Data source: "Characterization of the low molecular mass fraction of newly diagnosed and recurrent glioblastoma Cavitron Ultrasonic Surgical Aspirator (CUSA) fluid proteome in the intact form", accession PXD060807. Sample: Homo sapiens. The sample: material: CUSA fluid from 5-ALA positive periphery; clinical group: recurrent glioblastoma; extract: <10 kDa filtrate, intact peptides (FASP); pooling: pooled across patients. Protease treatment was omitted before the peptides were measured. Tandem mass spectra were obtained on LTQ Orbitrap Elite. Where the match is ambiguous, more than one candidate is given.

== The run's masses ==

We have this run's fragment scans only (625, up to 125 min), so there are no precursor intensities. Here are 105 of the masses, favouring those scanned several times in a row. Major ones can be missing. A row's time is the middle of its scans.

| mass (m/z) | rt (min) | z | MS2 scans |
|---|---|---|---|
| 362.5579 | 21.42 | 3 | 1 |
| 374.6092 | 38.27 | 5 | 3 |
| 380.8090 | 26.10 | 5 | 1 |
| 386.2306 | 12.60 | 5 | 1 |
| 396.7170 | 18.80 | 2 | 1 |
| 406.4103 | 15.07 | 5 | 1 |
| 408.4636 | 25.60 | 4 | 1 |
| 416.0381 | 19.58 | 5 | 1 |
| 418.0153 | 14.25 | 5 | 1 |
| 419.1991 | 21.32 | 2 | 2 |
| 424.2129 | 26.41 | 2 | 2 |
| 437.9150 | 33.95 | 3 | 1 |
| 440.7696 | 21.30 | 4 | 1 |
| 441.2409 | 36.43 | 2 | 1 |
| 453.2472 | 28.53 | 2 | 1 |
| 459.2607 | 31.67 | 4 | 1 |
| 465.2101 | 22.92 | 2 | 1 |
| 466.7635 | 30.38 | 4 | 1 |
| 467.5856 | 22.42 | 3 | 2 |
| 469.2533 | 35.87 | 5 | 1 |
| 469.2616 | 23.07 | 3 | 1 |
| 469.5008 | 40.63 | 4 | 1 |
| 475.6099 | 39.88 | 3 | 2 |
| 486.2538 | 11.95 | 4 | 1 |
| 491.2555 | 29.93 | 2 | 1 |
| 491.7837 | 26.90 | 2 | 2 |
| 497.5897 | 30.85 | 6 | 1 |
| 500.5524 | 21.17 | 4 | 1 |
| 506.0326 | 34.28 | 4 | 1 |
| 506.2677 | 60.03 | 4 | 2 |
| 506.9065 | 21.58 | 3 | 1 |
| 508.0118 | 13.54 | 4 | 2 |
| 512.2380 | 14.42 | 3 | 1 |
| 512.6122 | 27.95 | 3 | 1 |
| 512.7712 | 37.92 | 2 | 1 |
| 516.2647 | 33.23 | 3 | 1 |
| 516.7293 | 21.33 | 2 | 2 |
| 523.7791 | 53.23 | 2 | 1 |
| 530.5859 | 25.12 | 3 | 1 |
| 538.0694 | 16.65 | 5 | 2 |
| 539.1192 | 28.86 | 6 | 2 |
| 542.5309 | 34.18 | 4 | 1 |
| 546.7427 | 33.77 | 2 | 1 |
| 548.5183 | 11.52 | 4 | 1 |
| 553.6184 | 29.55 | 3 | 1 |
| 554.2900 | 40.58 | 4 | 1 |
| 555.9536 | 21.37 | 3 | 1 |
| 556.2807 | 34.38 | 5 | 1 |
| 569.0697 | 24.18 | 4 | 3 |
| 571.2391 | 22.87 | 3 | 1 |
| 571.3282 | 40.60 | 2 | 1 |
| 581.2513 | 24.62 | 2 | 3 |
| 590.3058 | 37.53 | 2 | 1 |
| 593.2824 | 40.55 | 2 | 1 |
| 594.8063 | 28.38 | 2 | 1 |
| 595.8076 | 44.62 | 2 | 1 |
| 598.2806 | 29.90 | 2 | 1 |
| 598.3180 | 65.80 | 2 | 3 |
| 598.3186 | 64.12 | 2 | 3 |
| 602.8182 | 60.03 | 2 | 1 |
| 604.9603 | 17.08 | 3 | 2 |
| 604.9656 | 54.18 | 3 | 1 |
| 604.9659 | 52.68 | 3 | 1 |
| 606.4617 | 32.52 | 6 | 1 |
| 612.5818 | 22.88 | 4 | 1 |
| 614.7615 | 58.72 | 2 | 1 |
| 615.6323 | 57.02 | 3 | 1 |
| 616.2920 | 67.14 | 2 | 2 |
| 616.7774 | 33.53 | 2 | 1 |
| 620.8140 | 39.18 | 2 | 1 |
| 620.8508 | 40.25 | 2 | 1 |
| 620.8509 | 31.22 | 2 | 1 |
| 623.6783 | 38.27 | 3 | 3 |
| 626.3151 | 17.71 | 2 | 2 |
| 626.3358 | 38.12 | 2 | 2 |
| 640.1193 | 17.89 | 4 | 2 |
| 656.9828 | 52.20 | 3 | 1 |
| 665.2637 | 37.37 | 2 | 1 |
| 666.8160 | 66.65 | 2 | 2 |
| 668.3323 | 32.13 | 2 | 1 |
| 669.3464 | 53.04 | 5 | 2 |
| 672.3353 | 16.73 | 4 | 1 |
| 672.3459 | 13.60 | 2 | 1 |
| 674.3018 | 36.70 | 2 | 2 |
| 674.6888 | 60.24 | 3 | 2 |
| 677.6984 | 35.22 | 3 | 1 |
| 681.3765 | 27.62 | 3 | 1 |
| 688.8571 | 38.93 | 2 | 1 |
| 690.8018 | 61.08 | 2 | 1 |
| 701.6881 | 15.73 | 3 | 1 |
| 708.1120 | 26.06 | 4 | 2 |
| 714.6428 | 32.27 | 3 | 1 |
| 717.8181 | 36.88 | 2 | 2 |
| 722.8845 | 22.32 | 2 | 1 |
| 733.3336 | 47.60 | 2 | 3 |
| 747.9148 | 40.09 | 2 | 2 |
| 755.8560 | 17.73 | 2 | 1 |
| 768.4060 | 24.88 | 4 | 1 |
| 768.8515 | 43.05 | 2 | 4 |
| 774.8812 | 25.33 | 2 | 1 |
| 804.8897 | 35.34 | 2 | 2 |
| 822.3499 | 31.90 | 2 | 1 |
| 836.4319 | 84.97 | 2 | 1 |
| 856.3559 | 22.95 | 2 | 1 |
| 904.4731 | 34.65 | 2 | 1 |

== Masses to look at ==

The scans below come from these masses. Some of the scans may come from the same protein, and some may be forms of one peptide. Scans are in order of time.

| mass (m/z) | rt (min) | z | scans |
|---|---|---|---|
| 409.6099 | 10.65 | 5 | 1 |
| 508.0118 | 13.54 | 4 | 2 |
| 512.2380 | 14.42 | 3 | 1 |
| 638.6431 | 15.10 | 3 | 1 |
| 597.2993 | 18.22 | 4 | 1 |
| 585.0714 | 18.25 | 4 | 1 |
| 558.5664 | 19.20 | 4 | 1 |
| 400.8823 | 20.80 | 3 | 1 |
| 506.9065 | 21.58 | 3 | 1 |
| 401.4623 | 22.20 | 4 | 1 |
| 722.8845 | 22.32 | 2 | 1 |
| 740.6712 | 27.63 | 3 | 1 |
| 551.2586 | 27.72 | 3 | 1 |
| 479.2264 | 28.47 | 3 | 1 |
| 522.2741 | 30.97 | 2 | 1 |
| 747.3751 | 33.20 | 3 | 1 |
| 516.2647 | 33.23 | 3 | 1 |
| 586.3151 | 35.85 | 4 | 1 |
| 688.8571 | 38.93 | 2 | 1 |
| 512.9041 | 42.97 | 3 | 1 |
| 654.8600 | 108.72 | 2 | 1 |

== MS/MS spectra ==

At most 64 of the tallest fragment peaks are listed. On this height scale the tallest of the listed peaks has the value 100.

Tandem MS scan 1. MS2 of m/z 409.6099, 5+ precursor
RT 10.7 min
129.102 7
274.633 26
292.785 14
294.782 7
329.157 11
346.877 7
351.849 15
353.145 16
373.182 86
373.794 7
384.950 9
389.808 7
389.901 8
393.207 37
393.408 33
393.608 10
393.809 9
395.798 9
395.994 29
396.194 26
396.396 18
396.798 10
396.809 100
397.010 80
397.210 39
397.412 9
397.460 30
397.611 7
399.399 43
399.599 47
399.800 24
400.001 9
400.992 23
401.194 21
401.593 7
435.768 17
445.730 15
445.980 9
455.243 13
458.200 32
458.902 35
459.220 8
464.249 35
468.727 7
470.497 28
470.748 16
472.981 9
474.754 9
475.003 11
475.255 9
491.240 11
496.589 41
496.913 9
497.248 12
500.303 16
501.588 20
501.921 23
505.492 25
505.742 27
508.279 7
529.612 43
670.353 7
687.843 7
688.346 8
Peak assignments: 373.182 -> y9^3 | 687.843 -> y11^2 | 496.589 -> y12^3 | 529.612 -> y13^3 | 329.157 -> b3 | 458.200 -> b4 | 670.353 -> b6 | 464.249 -> b8^2 | 455.243 -> b8-H2O^2 | 396.809 -> precursor-CH4SO^5 | 397.010 -> precursor-CH4SO^5 13C | 397.210 -> precursor-CH4SO^5 13C2 | 397.412 -> precursor-CH4SO^5 13C3 | 688.346 -> y11^2 13C
Suggested sequence: RDGEVIKESKQEHKDVM[Oxidation]
Confidence in the match: fairly confident

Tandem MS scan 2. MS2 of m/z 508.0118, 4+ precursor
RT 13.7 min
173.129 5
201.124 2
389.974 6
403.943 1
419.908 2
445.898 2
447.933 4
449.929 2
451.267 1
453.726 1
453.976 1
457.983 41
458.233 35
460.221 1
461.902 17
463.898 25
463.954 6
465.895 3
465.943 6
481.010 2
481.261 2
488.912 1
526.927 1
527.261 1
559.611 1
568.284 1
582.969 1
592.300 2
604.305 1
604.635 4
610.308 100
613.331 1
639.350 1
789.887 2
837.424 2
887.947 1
Peak assignments: 451.267 -> y4 | 610.308 -> y16^3 | 457.983 -> y16^4 | 201.124 -> b2 | 445.898 -> b12^3 | 488.912 -> b13^3 | 789.887 -> b14^2 | 526.927 -> b14^3 | 887.947 -> b16^2 | 592.300 -> b16^3 | 460.221 -> y8-H2O^2 | 173.129 -> a2 | 458.233 -> y16^4 13C | 527.261 -> b14^3 13C
Suggested sequence: SLPQKSHGRTQDENPVVH
Confidence in the match: fairly confident

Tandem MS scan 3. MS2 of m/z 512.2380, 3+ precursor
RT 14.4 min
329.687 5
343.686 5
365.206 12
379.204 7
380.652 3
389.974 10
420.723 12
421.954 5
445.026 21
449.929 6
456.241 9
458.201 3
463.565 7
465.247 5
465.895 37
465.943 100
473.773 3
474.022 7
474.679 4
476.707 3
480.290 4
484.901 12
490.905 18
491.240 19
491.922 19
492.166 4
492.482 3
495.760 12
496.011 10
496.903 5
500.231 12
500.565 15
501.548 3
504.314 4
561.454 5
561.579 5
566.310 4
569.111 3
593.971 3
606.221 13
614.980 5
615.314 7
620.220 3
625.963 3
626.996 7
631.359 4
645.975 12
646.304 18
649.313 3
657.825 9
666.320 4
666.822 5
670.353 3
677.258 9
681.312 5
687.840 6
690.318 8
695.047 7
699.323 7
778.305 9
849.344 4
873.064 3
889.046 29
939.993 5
Peak assignments: 606.221 -> y5 | 677.258 -> y6 | 778.305 -> y7 | 849.344 -> y8 | 699.323 -> y13^2 | 343.686 -> b6^2 | 379.204 -> b7^2 | 465.247 -> b9^2 | 690.318 -> b13^2 | 380.652 -> y7-H2O^2 | 420.723 -> b8-H2O^2 | 456.241 -> b9-H2O^2 | 681.312 -> b13-H2O^2 | 490.905 -> precursor-CH4SO^3 | 491.240 -> precursor-CH4SO^3 13C
Suggested sequence: HGSKYLATASTM[Oxidation]DH
Confidence in the match: fairly confident

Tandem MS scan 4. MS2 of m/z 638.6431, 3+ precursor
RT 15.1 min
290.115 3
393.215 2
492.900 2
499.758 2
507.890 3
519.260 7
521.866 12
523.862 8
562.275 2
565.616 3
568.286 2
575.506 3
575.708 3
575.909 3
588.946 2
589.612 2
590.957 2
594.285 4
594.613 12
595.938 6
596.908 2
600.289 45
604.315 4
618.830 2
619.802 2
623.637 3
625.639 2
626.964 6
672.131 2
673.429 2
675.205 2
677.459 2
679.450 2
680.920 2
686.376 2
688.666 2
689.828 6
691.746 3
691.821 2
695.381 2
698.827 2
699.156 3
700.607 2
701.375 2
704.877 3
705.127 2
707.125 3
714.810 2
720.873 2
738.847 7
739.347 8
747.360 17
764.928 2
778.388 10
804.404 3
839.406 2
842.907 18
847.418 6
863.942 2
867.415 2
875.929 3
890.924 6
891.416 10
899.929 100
Peak assignments: 698.827 -> y12^2 | 747.360 -> y13^2 | 847.418 -> y15^2 | 875.929 -> y16^2 | 499.758 -> b9^2 | 720.873 -> b13^2 | 778.388 -> b14^2 | 842.907 -> b15^2 | 899.929 -> b16^2 | 689.828 -> y12-H2O^2 | 738.847 -> y13-NH3^2 | 867.415 -> y16-NH3^2 | 290.115 -> b3-H2O | 519.260 -> b10-H2O^2 | 890.924 -> b16-H2O^2 | 891.416 -> b16-NH3^2 | 739.347 -> y13-NH3^2 13C
Suggested sequence: YGSLPQKSHGRTQDENP
Confidence in the match: confident

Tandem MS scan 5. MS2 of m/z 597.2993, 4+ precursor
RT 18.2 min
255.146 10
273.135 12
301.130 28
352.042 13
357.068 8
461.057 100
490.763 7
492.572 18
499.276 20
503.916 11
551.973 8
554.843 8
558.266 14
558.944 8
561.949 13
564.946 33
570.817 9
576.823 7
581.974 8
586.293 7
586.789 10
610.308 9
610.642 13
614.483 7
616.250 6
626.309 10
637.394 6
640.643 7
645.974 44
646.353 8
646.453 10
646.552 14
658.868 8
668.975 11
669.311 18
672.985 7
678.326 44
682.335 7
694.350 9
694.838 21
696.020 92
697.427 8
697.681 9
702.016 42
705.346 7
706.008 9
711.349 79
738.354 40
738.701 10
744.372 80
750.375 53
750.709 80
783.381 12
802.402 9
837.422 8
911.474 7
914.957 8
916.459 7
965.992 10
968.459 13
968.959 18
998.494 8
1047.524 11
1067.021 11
Compared with scan 2, this peptide measures about 357.15 Da heavier. Recurring here: scan 2's y16^3. Shifted by that mass, divided by the ion's charge: that scan's b2 to 558.266 (b5 here), b12^3 to 564.946 (b15^3 here), b14^2 to 968.459 (b17^2 here), b14^3 to 645.974 (b17^3 here), b16^3 to 711.349 (b19^3 here).
Peak assignments: 255.146 -> y2 | 694.350 -> y6 | 626.309 -> y11^2 | 694.838 -> y12^2 | 738.354 -> y13^2 | 492.572 -> y13^3 | 802.402 -> y14^2 | 914.957 -> y16^2 | 610.308 -> y16^3 | 696.020 -> y19^3 | 750.375 -> y20^3 | 301.130 -> b2 | 558.266 -> b5 | 783.381 -> b7 | 911.474 -> b8 | 564.946 -> b15^3 | 968.459 -> b17^2 | 645.974 -> b17^3 | 678.326 -> b18^3 | 711.349 -> b19^3 | 744.372 -> b20^3 | 273.135 -> a2 | 610.642 -> y16^3 13C | 750.709 -> y20^3 13C | 968.959 -> b17^2 13C
Suggested sequence: HYGSLPQKSHGRTQDENPVVH
Confidence in the match: confident

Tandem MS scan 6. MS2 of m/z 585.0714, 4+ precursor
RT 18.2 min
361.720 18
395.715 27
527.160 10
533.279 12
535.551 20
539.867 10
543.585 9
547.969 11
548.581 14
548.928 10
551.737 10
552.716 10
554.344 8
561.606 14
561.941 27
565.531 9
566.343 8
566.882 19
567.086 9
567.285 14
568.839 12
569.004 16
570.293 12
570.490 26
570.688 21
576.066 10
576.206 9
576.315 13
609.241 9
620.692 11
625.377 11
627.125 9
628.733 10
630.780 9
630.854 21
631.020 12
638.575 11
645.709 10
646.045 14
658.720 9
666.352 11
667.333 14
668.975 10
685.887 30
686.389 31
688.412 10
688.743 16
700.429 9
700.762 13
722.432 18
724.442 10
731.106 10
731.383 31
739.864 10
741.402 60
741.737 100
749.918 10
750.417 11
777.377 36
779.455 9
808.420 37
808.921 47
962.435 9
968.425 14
Peak assignments: 554.344 -> y5 | 625.377 -> y6 | 722.432 -> y7 | 361.720 -> y7^2 | 779.455 -> y8 | 685.887 -> y14^2 | 749.918 -> y15^2 | 731.383 -> b14^2 | 808.420 -> b16^2 | 666.352 -> b20^3 | 741.402 -> b22^3 | 686.389 -> y14^2 13C | 741.737 -> b22^3 13C | 750.417 -> y15^2 13C | 808.921 -> b16^2 13C
Suggested sequence: RTGPPTTQQPRPSGPGPAGRPKP
Confidence in the match: fairly confident

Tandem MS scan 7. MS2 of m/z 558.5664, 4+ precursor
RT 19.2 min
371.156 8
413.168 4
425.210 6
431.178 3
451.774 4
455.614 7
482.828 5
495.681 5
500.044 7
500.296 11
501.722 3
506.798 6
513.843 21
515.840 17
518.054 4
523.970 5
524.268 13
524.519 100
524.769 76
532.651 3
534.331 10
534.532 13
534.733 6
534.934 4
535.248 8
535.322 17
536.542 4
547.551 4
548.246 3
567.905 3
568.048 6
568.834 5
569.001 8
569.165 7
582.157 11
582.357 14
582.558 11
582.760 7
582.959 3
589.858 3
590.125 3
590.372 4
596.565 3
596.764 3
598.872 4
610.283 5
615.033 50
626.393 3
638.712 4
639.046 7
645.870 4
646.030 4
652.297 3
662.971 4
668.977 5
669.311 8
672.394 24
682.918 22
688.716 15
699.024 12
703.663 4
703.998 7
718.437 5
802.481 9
Peak assignments: 598.872 -> y11^2 | 682.918 -> y13^2 | 455.614 -> y13^3 | 718.437 -> y14^2 | 802.481 -> y16^2 | 535.322 -> y16^3 | 615.033 -> y19^3 | 638.712 -> y20^3 | 672.394 -> y21^3 | 371.156 -> b4-H2O | 610.283 -> b7-H2O | 639.046 -> y20^3 13C
Suggested sequence: SETAPAAPAAPAPAEKTPVKKKA
Confidence in the match: fairly confident

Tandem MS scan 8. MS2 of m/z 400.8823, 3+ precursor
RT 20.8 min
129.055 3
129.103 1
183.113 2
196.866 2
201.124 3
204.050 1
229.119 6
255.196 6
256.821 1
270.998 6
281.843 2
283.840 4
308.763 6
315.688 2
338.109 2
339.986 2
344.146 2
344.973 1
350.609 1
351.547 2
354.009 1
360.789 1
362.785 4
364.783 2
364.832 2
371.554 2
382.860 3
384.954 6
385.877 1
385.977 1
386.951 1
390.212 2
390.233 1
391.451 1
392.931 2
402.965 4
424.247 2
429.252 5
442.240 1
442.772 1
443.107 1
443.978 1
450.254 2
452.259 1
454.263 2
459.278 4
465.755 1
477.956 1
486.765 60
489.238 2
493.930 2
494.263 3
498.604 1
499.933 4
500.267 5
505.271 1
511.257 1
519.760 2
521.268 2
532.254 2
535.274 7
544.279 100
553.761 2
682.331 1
Peak assignments: no assignments
Suggested sequence: no reliable match

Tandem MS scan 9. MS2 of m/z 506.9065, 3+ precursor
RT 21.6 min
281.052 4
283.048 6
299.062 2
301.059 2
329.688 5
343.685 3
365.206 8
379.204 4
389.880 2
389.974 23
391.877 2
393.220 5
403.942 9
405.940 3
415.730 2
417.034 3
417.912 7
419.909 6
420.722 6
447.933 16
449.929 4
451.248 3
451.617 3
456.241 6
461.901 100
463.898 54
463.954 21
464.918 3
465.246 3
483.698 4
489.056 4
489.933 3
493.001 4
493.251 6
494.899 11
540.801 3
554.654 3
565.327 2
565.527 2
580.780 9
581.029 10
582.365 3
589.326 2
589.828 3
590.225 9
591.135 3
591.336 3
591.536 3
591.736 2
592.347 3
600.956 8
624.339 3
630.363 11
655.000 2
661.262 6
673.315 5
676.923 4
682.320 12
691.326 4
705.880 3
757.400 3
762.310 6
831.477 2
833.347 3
Against scan 3, this peptide measures about 15.99 Da lighter. Shared peaks include scan 3's b6^2, b7^2 and b9^2. Shifted by that mass, divided by the ion's charge: scan 3's b13^2 to 682.320, y5 to 590.225, y6 to 661.262, y7 to 762.310, y8 to 833.347.
Peak assignments: 590.225 -> y5 | 661.262 -> y6 | 762.310 -> y7 | 833.347 -> y8 | 691.326 -> y13^2 | 343.685 -> b6^2 | 757.400 -> b7 | 379.204 -> b7^2 | 465.246 -> b9^2 | 682.320 -> b13^2 | 420.722 -> b8-H2O^2 | 456.241 -> b9-H2O^2 | 673.315 -> b13-H2O^2
Suggested sequence: HGSKYLATASTMDH
Confidence in the match: fairly confident

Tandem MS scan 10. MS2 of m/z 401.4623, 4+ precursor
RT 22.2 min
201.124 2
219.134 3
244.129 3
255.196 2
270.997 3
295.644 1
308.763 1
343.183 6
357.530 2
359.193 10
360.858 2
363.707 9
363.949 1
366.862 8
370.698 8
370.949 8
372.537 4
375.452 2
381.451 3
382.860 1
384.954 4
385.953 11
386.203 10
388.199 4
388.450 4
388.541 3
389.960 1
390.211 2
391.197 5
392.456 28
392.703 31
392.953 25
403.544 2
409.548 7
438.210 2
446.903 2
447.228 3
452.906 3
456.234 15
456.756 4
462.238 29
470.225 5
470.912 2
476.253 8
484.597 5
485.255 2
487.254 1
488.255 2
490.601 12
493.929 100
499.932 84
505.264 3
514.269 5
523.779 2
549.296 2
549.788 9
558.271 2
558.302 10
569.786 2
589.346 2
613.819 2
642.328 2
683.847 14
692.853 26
Peak assignments: 219.134 -> y2 | 505.264 -> y5 | 488.255 -> y10^2 | 456.756 -> b9^2 | 514.269 -> b10^2 | 343.183 -> b10^3 | 549.788 -> b11^2 | 366.862 -> b11^3 | 613.819 -> b12^2 | 409.548 -> b12^3 | 642.328 -> b13^2 | 692.853 -> b14^2 | 462.238 -> b14^3 | 499.932 -> b15^3 | 201.124 -> y2-H2O | 359.193 -> y4-H2O | 487.254 -> y5-H2O | 683.847 -> b14-H2O^2 | 390.211 -> int. GFKG
Suggested sequence: SAHKGFKGVDAQGTLS
Confidence in the match: confident

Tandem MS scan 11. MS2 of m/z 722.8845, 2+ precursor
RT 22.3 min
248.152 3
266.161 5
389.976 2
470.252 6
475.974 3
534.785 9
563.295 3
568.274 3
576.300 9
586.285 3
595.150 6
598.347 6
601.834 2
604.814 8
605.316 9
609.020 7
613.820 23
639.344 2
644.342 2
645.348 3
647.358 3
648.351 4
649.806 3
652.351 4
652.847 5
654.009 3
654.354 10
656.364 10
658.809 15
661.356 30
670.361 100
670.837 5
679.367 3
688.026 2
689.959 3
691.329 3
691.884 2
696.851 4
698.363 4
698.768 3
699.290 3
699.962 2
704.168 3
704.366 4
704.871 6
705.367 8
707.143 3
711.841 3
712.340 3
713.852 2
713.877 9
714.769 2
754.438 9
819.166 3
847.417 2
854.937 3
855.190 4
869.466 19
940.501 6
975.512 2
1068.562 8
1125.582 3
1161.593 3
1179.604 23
Against scan 10, this peptide measures about 158.07 Da lighter. Moved by the same mass, divided by the ion's charge: that scan's b12^2 to 534.785 (b10^2 here), b13^2 to 563.295 (b11^2 here), b14^2 to 613.820 (b12^2 here).
Peak assignments: 576.300 -> y6 | 691.329 -> y7 | 847.417 -> y9 | 975.512 -> y10 | 1179.604 -> y12 | 654.354 -> y13^2 | 266.161 -> b2 | 470.252 -> b4 | 598.347 -> b5 | 754.438 -> b7 | 869.466 -> b8 | 940.501 -> b9 | 1068.562 -> b10 | 534.785 -> b10^2 | 1125.582 -> b11 | 563.295 -> b11^2 | 613.820 -> b12^2 | 670.361 -> b13^2 | 1161.593 -> y12-H2O | 645.348 -> y13-H2O^2 | 248.152 -> b2-H2O | 604.814 -> b12-H2O^2 | 661.356 -> b13-H2O^2 | 713.877 -> precursor-H2O^2 | 605.316 -> b12-H2O^2 13C
Suggested sequence: HKGFKGVDAQGTLS
Confidence in the match: confident

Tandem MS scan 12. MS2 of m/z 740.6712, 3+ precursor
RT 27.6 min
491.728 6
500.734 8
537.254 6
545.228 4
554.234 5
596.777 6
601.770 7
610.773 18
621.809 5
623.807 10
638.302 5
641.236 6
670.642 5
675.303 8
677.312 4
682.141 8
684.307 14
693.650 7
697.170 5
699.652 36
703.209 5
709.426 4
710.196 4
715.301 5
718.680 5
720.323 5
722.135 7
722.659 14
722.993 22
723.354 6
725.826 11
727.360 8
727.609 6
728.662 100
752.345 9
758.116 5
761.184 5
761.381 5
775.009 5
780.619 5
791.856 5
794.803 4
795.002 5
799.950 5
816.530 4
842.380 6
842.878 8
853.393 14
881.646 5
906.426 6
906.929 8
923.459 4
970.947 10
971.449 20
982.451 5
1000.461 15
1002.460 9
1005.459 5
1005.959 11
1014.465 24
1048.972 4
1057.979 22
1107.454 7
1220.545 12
Peak assignments: 537.254 -> y5 | 638.302 -> y6 | 752.345 -> y7 | 853.393 -> y8 | 1000.461 -> y9 | 500.734 -> y9^2 | 1002.460 -> y19^2 | 1107.454 -> b11 | 554.234 -> b11^2 | 1220.545 -> b12 | 610.773 -> b12^2 | 684.307 -> b13^2 | 791.856 -> b15^2 | 842.380 -> b16^2 | 906.426 -> b17^2 | 970.947 -> b18^2 | 1014.465 -> b19^2 | 1057.979 -> b20^2 | 982.451 -> y9-H2O | 491.728 -> y9-H2O^2 | 545.228 -> b11-H2O^2 | 601.770 -> b12-H2O^2 | 675.303 -> b13-H2O^2 | 725.826 -> b14-H2O^2 | 1005.459 -> b19-H2O^2 | 1005.959 -> b19-NH3^2 | 1048.972 -> b20-H2O^2 | 842.878 -> b16^2 13C | 906.929 -> b17^2 13C | 971.449 -> b18^2 13C
Suggested sequence: SETESRGSESGIFTNTKESSS
Confidence in the match: confident

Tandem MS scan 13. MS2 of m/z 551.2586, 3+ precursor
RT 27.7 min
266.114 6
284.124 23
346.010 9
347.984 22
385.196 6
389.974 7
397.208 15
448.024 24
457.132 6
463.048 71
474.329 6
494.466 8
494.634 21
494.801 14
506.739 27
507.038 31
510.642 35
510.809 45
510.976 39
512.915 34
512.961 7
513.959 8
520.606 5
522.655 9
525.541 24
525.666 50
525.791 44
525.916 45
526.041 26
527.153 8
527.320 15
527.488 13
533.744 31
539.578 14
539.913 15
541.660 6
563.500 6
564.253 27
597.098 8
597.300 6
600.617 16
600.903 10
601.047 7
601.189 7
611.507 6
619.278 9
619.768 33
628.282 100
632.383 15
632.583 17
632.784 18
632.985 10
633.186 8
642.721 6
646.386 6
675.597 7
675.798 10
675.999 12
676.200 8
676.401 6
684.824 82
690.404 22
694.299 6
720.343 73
Peak assignments: 385.196 -> y6^2 | 506.739 -> y9^2 | 564.253 -> y10^2 | 628.282 -> y11^2 | 684.824 -> y12^2 | 720.343 -> y13^2 | 512.915 -> y14^3 | 284.124 -> b3 | 397.208 -> b4 | 619.278 -> y11-H2O^2 | 619.768 -> y11-NH3^2 | 266.114 -> b3-H2O | 694.299 -> b7-NH3
Suggested sequence: DPALQDAGDSSRKEY
Confidence in the match: fairly confident

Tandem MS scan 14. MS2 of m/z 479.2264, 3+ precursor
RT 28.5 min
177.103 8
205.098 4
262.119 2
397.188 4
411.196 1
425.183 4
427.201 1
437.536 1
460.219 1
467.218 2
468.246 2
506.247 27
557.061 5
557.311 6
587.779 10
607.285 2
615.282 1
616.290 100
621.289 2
Peak assignments: 468.246 -> y4 | 506.247 -> y10^2 | 587.779 -> y11^2 | 616.290 -> y12^2 | 411.196 -> y12^3 | 460.219 -> y13^3 | 205.098 -> b2 | 262.119 -> b3 | 425.183 -> b4 | 427.201 -> b9^2 | 607.285 -> y12-H2O^2 | 621.289 -> b12-H2O^2 | 177.103 -> a2 | 397.188 -> a4
Suggested sequence: GFGYGGRASDYKSA
Confidence in the match: fairly confident

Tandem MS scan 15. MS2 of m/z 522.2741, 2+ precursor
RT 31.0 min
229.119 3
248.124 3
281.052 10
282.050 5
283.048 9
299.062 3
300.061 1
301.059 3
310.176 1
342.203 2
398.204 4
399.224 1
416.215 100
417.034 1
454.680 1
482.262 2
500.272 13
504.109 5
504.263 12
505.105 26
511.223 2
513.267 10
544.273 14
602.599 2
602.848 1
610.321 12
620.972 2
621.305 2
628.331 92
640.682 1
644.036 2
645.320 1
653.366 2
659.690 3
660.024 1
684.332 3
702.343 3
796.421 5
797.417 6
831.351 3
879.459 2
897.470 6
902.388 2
Peak assignments: 248.124 -> y2 | 416.215 -> y4 | 544.273 -> y5 | 645.320 -> y6 | 702.343 -> y7 | 229.119 -> b2 | 342.203 -> b3 | 399.224 -> b4 | 500.272 -> b5 | 628.331 -> b6 | 796.421 -> b8 | 897.470 -> b9 | 398.204 -> y4-H2O | 684.332 -> y7-H2O | 797.417 -> y8-H2O | 482.262 -> b5-H2O | 610.321 -> b6-H2O | 879.459 -> b9-H2O | 513.267 -> precursor-H2O^2
Suggested sequence: VELGTQPATQ
Confidence in the match: fairly confident

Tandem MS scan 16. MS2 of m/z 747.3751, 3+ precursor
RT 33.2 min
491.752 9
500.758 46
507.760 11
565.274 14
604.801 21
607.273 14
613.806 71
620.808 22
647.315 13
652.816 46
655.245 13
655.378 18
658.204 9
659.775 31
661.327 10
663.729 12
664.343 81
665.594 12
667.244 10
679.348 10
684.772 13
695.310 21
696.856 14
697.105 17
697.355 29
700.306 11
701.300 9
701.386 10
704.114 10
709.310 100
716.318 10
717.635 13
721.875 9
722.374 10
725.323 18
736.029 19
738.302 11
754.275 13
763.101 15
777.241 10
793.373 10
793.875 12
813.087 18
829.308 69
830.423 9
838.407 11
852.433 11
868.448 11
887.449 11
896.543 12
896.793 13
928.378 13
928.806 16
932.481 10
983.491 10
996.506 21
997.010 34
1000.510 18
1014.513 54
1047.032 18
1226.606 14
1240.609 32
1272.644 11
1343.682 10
Peak assignments: 661.327 -> y5 | 1000.510 -> y8 | 500.758 -> y8^2 | 565.274 -> y9^2 | 1226.606 -> y10 | 613.806 -> y10^2 | 793.373 -> y13^2 | 655.378 -> b6 | 1014.513 -> b9 | 507.760 -> b9^2 | 1240.609 -> b11 | 620.808 -> b11^2 | 868.448 -> b15^2 | 932.481 -> b16^2 | 996.506 -> b17^2 | 1047.032 -> b18^2 | 983.491 -> y8-NH3 | 491.752 -> y8-H2O^2 | 604.801 -> y10-H2O^2 | 793.875 -> y13^2 13C | 997.010 -> b17^2 13C
Suggested sequence: KVEQAVETEPEPELRQQTE
Confidence in the match: confident

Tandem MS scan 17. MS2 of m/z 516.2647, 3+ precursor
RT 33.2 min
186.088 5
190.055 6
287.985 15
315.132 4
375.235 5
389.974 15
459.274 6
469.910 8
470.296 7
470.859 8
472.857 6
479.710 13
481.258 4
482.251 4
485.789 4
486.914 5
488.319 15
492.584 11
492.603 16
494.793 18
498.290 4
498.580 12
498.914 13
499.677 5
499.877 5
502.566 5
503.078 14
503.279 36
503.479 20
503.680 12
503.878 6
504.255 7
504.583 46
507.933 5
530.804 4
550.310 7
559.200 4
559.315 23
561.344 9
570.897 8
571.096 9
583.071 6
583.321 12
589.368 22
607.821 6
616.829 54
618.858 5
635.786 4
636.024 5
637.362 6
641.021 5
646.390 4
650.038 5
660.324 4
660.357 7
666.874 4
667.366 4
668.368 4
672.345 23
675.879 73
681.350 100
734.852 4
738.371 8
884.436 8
Peak assignments: 375.235 -> y3 | 488.319 -> y4 | 589.368 -> y5 | 459.274 -> y8^2 | 494.793 -> y9^2 | 559.315 -> y10^2 | 616.829 -> y11^2 | 681.350 -> y12^2 | 738.371 -> y13^2 | 492.584 -> y13^3 | 186.088 -> b2 | 315.132 -> b3 | 559.200 -> b5 | 479.710 -> b9^2 | 485.789 -> y9-H2O^2 | 550.310 -> y10-H2O^2 | 607.821 -> y11-H2O^2 | 672.345 -> y12-H2O^2
Suggested sequence: ANEDEAKAETIRSL
Confidence in the match: confident

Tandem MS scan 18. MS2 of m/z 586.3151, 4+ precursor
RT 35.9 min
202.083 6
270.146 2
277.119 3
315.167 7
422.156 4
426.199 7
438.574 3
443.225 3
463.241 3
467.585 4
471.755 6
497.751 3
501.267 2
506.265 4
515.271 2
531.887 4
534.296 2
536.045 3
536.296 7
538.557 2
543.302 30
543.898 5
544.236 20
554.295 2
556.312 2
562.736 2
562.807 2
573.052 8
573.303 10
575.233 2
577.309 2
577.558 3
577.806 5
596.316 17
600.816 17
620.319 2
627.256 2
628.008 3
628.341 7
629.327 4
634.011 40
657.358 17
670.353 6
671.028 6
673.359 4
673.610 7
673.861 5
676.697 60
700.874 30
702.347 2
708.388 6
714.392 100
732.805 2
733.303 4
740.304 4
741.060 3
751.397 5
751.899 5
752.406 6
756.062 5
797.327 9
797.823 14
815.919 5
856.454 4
Peak assignments: 670.353 -> y6 | 856.454 -> y8 | 543.302 -> y10^2 | 600.816 -> y11^2 | 657.358 -> y12^2 | 438.574 -> y12^3 | 700.874 -> y13^2 | 467.585 -> y13^3 | 751.397 -> y14^2 | 501.267 -> y14^3 | 815.919 -> y15^2 | 596.316 -> y16^3 | 634.011 -> y17^3 | 676.697 -> y18^3 | 714.392 -> y19^3 | 536.045 -> y19^4 | 752.406 -> y20^3 | 202.083 -> b2 | 315.167 -> b3 | 443.225 -> b4 | 556.312 -> b5 | 471.755 -> b8^2 | 515.271 -> b9^2 | 629.327 -> b11^2 | 534.296 -> y10-H2O^2 | 426.199 -> b4-NH3 | 463.241 -> b8-NH3^2 | 506.265 -> b9-H2O^2 | 562.807 -> b10-H2O^2 | 620.319 -> b11-H2O^2 | 536.296 -> y19^4 13C | 751.899 -> y14^2 13C
Suggested sequence: SNLQIRETSLDTKSVSEGHLK
Confidence in the match: confident

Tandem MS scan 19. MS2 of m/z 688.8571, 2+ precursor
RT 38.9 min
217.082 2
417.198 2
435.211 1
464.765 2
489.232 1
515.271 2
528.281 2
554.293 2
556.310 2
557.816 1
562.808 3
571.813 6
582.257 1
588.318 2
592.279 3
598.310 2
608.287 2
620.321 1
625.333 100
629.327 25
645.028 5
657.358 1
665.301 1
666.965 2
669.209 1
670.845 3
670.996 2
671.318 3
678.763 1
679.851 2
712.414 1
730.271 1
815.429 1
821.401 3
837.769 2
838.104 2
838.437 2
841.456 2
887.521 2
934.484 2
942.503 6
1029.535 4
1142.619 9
Compared with scan 18, the neutral mass is about 965.53 Da lighter. Shared peaks include scan 18's b5, b9^2 and b11^2.
Peak assignments: 435.211 -> y4 | 665.301 -> y6 | 821.401 -> y7 | 934.484 -> y8 | 588.318 -> y10^2 | 556.310 -> b5 | 712.414 -> b6 | 841.456 -> b7 | 942.503 -> b8 | 1029.535 -> b9 | 515.271 -> b9^2 | 1142.619 -> b10 | 571.813 -> b10^2 | 629.327 -> b11^2 | 217.082 -> y2-H2O | 417.198 -> y4-H2O | 562.808 -> b10-H2O^2 | 620.321 -> b11-H2O^2 | 679.851 -> precursor-H2O^2
Suggested sequence: SNLQIRETSLDT
Confidence in the match: confident

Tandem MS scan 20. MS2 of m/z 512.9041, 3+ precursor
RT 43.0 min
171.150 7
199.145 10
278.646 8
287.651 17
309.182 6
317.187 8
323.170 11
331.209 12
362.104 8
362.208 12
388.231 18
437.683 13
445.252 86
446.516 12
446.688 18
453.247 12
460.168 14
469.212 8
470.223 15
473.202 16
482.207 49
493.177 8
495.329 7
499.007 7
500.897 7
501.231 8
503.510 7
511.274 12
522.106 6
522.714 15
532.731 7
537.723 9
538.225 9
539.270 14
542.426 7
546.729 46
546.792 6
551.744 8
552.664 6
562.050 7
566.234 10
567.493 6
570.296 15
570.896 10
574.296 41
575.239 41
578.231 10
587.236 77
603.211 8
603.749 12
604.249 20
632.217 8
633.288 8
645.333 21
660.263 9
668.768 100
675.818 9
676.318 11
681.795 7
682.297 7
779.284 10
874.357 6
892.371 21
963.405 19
Peak assignments: 331.209 -> y3 | 388.231 -> y4 | 445.252 -> y5 | 574.296 -> y6 | 287.651 -> y6^2 | 645.333 -> y7 | 323.170 -> y7^2 | 453.247 -> y9^2 | 539.270 -> y11^2 | 675.818 -> y14^2 | 460.168 -> b5 | 632.217 -> b7 | 779.284 -> b8 | 892.371 -> b9 | 963.405 -> b10 | 278.646 -> y6-H2O^2 | 874.357 -> b9-H2O | 676.318 -> y14^2 13C
Suggested sequence: ADSGEGDFLAEGGGVR
Confidence in the match: confident

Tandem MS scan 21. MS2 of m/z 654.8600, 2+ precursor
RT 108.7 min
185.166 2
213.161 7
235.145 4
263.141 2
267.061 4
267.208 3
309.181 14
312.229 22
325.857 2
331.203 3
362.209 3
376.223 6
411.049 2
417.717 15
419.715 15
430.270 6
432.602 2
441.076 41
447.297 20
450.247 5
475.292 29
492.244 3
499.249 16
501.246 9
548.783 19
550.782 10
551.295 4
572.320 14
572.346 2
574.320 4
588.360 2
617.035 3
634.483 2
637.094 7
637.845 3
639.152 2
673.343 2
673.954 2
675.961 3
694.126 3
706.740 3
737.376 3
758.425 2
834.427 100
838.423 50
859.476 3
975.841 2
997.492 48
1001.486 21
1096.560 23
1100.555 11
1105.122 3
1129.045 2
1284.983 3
Peak assignments: no assignments
Suggested sequence: no reliable match

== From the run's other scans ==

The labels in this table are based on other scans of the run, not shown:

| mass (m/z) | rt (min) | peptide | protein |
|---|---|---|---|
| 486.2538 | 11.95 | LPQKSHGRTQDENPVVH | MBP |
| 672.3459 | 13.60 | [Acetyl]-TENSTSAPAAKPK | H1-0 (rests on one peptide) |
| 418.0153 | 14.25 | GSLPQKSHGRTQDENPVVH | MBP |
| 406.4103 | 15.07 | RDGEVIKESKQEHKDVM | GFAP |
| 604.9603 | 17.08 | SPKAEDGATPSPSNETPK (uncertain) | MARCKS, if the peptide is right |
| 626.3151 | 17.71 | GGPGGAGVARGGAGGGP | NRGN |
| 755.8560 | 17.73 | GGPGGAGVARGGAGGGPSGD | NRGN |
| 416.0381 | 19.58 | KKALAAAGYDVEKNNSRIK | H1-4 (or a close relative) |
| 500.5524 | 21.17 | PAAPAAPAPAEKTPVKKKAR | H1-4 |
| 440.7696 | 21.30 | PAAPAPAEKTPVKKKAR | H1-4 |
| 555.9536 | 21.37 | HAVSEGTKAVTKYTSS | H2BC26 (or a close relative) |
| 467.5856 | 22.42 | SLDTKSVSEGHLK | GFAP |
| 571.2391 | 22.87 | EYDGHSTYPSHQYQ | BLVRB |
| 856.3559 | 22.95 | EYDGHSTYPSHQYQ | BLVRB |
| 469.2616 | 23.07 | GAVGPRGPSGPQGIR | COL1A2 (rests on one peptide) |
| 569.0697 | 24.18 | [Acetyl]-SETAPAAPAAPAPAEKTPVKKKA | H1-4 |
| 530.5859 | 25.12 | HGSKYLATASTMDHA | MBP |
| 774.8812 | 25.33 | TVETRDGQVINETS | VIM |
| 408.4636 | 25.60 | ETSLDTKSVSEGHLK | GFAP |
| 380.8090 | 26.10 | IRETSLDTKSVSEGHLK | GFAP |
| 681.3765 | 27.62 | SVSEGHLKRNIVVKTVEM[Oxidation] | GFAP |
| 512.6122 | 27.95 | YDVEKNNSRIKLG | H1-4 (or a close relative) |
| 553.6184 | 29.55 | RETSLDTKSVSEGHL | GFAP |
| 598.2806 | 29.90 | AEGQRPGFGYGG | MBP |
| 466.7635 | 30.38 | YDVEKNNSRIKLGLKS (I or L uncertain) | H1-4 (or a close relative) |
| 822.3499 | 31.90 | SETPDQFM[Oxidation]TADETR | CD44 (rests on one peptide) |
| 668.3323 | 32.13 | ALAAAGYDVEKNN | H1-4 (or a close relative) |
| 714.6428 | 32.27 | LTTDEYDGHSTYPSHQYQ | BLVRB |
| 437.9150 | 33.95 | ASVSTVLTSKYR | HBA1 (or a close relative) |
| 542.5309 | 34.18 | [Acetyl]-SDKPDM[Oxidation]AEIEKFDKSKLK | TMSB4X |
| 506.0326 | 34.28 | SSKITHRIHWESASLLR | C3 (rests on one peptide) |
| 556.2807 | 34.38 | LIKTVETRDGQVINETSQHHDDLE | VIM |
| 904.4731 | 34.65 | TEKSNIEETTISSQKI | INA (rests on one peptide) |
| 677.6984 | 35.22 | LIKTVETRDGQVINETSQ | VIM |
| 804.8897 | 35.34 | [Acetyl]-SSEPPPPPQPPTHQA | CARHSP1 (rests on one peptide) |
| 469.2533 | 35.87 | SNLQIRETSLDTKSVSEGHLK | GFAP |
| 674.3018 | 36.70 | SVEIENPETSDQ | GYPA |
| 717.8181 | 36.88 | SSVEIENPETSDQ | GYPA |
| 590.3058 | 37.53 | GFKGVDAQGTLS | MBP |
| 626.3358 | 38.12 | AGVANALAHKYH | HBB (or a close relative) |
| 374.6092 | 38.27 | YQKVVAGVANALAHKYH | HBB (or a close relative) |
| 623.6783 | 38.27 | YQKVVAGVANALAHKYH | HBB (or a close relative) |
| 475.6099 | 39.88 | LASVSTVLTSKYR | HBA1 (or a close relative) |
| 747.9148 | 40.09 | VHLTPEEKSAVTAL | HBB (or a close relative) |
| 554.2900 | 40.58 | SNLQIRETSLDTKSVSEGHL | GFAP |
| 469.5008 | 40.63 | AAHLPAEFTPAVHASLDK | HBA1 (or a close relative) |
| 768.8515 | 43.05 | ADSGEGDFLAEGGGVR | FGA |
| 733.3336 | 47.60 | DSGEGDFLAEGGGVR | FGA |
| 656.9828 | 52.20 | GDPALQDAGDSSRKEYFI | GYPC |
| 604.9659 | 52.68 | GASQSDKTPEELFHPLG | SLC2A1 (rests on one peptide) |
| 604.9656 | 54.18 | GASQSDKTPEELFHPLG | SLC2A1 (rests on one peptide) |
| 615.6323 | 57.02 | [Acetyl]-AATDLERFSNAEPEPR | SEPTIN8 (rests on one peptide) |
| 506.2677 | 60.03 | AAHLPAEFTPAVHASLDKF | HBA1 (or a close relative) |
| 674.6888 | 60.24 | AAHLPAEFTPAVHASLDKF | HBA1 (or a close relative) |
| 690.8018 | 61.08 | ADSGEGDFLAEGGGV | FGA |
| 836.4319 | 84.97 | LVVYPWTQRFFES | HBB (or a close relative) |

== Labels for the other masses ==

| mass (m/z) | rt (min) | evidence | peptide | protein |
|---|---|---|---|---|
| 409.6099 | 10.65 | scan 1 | RDGEVIKESKQEHKDVM[Oxidation] | GFAP |
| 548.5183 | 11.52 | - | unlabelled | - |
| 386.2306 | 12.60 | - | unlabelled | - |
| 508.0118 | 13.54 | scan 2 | SLPQKSHGRTQDENPVVH | MBP |
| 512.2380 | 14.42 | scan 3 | HGSKYLATASTM[Oxidation]DH | MBP |
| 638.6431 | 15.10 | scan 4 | YGSLPQKSHGRTQDENP | MBP |
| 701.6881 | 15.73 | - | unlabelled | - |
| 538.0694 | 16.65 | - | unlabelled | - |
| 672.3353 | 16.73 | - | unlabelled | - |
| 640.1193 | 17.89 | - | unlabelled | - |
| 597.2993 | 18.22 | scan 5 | HYGSLPQKSHGRTQDENPVVH | MBP |
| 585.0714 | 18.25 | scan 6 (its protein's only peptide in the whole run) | RTGPPTTQQPRPSGPGPAGRPKP | SYN1 (rests on one peptide) |
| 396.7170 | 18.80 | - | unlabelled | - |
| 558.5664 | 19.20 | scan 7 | SETAPAAPAAPAPAEKTPVKKKA | H1-4 |
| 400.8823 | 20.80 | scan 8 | unlabelled | - |
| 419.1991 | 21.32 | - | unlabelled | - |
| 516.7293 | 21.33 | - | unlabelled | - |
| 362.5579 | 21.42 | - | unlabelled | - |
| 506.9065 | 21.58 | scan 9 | HGSKYLATASTMDH | MBP |
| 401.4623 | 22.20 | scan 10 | SAHKGFKGVDAQGTLS | MBP |
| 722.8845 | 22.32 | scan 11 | HKGFKGVDAQGTLS | MBP |
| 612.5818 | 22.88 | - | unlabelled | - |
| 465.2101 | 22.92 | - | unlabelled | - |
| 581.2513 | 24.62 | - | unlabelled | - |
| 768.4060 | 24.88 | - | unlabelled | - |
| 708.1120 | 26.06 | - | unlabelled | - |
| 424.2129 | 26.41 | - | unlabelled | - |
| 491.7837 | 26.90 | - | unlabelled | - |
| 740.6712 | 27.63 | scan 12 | SETESRGSESGIFTNTKESSS | FGA |
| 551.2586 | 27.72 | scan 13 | DPALQDAGDSSRKEY | GYPC |
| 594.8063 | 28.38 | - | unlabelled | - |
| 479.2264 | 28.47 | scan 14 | GFGYGGRASDYKSA | MBP |
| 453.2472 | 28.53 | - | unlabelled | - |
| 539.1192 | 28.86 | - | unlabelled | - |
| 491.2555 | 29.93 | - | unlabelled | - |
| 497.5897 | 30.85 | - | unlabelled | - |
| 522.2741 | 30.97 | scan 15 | VELGTQPATQ | - |
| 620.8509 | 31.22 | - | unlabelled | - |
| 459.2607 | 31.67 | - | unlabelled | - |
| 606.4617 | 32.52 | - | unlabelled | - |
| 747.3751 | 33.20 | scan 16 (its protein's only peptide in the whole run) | KVEQAVETEPEPELRQQTE | APOE (rests on one peptide) |
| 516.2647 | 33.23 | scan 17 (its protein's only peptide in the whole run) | ANEDEAKAETIRSL | SYN2 (rests on one peptide) |
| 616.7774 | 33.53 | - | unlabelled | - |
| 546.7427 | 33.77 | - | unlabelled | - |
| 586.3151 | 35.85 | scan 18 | SNLQIRETSLDTKSVSEGHLK | GFAP |
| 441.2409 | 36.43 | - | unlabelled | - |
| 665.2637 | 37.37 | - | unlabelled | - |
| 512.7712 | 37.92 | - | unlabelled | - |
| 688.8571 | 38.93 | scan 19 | SNLQIRETSLDT | GFAP |
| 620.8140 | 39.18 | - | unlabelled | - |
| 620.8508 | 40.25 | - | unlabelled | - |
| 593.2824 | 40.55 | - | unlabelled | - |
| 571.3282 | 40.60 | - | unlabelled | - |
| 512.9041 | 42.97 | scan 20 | ADSGEGDFLAEGGGVR | FGA |
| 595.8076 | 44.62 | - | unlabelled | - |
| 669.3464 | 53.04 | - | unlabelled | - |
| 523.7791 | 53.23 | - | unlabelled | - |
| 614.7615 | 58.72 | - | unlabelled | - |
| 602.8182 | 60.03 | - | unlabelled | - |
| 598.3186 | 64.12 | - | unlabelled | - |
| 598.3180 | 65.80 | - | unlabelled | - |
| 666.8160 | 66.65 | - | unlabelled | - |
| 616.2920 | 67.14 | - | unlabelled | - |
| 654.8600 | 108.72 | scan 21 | unlabelled | - |

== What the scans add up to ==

- Scans 1, 18 and 19: 3 peptides of Glial fibrillary acidic protein (GFAP, P14136). These scans cover residues 385-405 and 416-432 of its 432 residues.
- Scans 2, 3, 4, 5, 9, 10, 11 and 14: 7 peptides of Myelin basic protein (MBP, P02686). These scans cover residues 144-157, 202-222 and 258-285 of its 304 residues.
- Scans 12 and 20: 2 peptides of Fibrinogen alpha chain (FGA, P02671). These scans cover residues 20-35 and 542-562 of its 866 residues.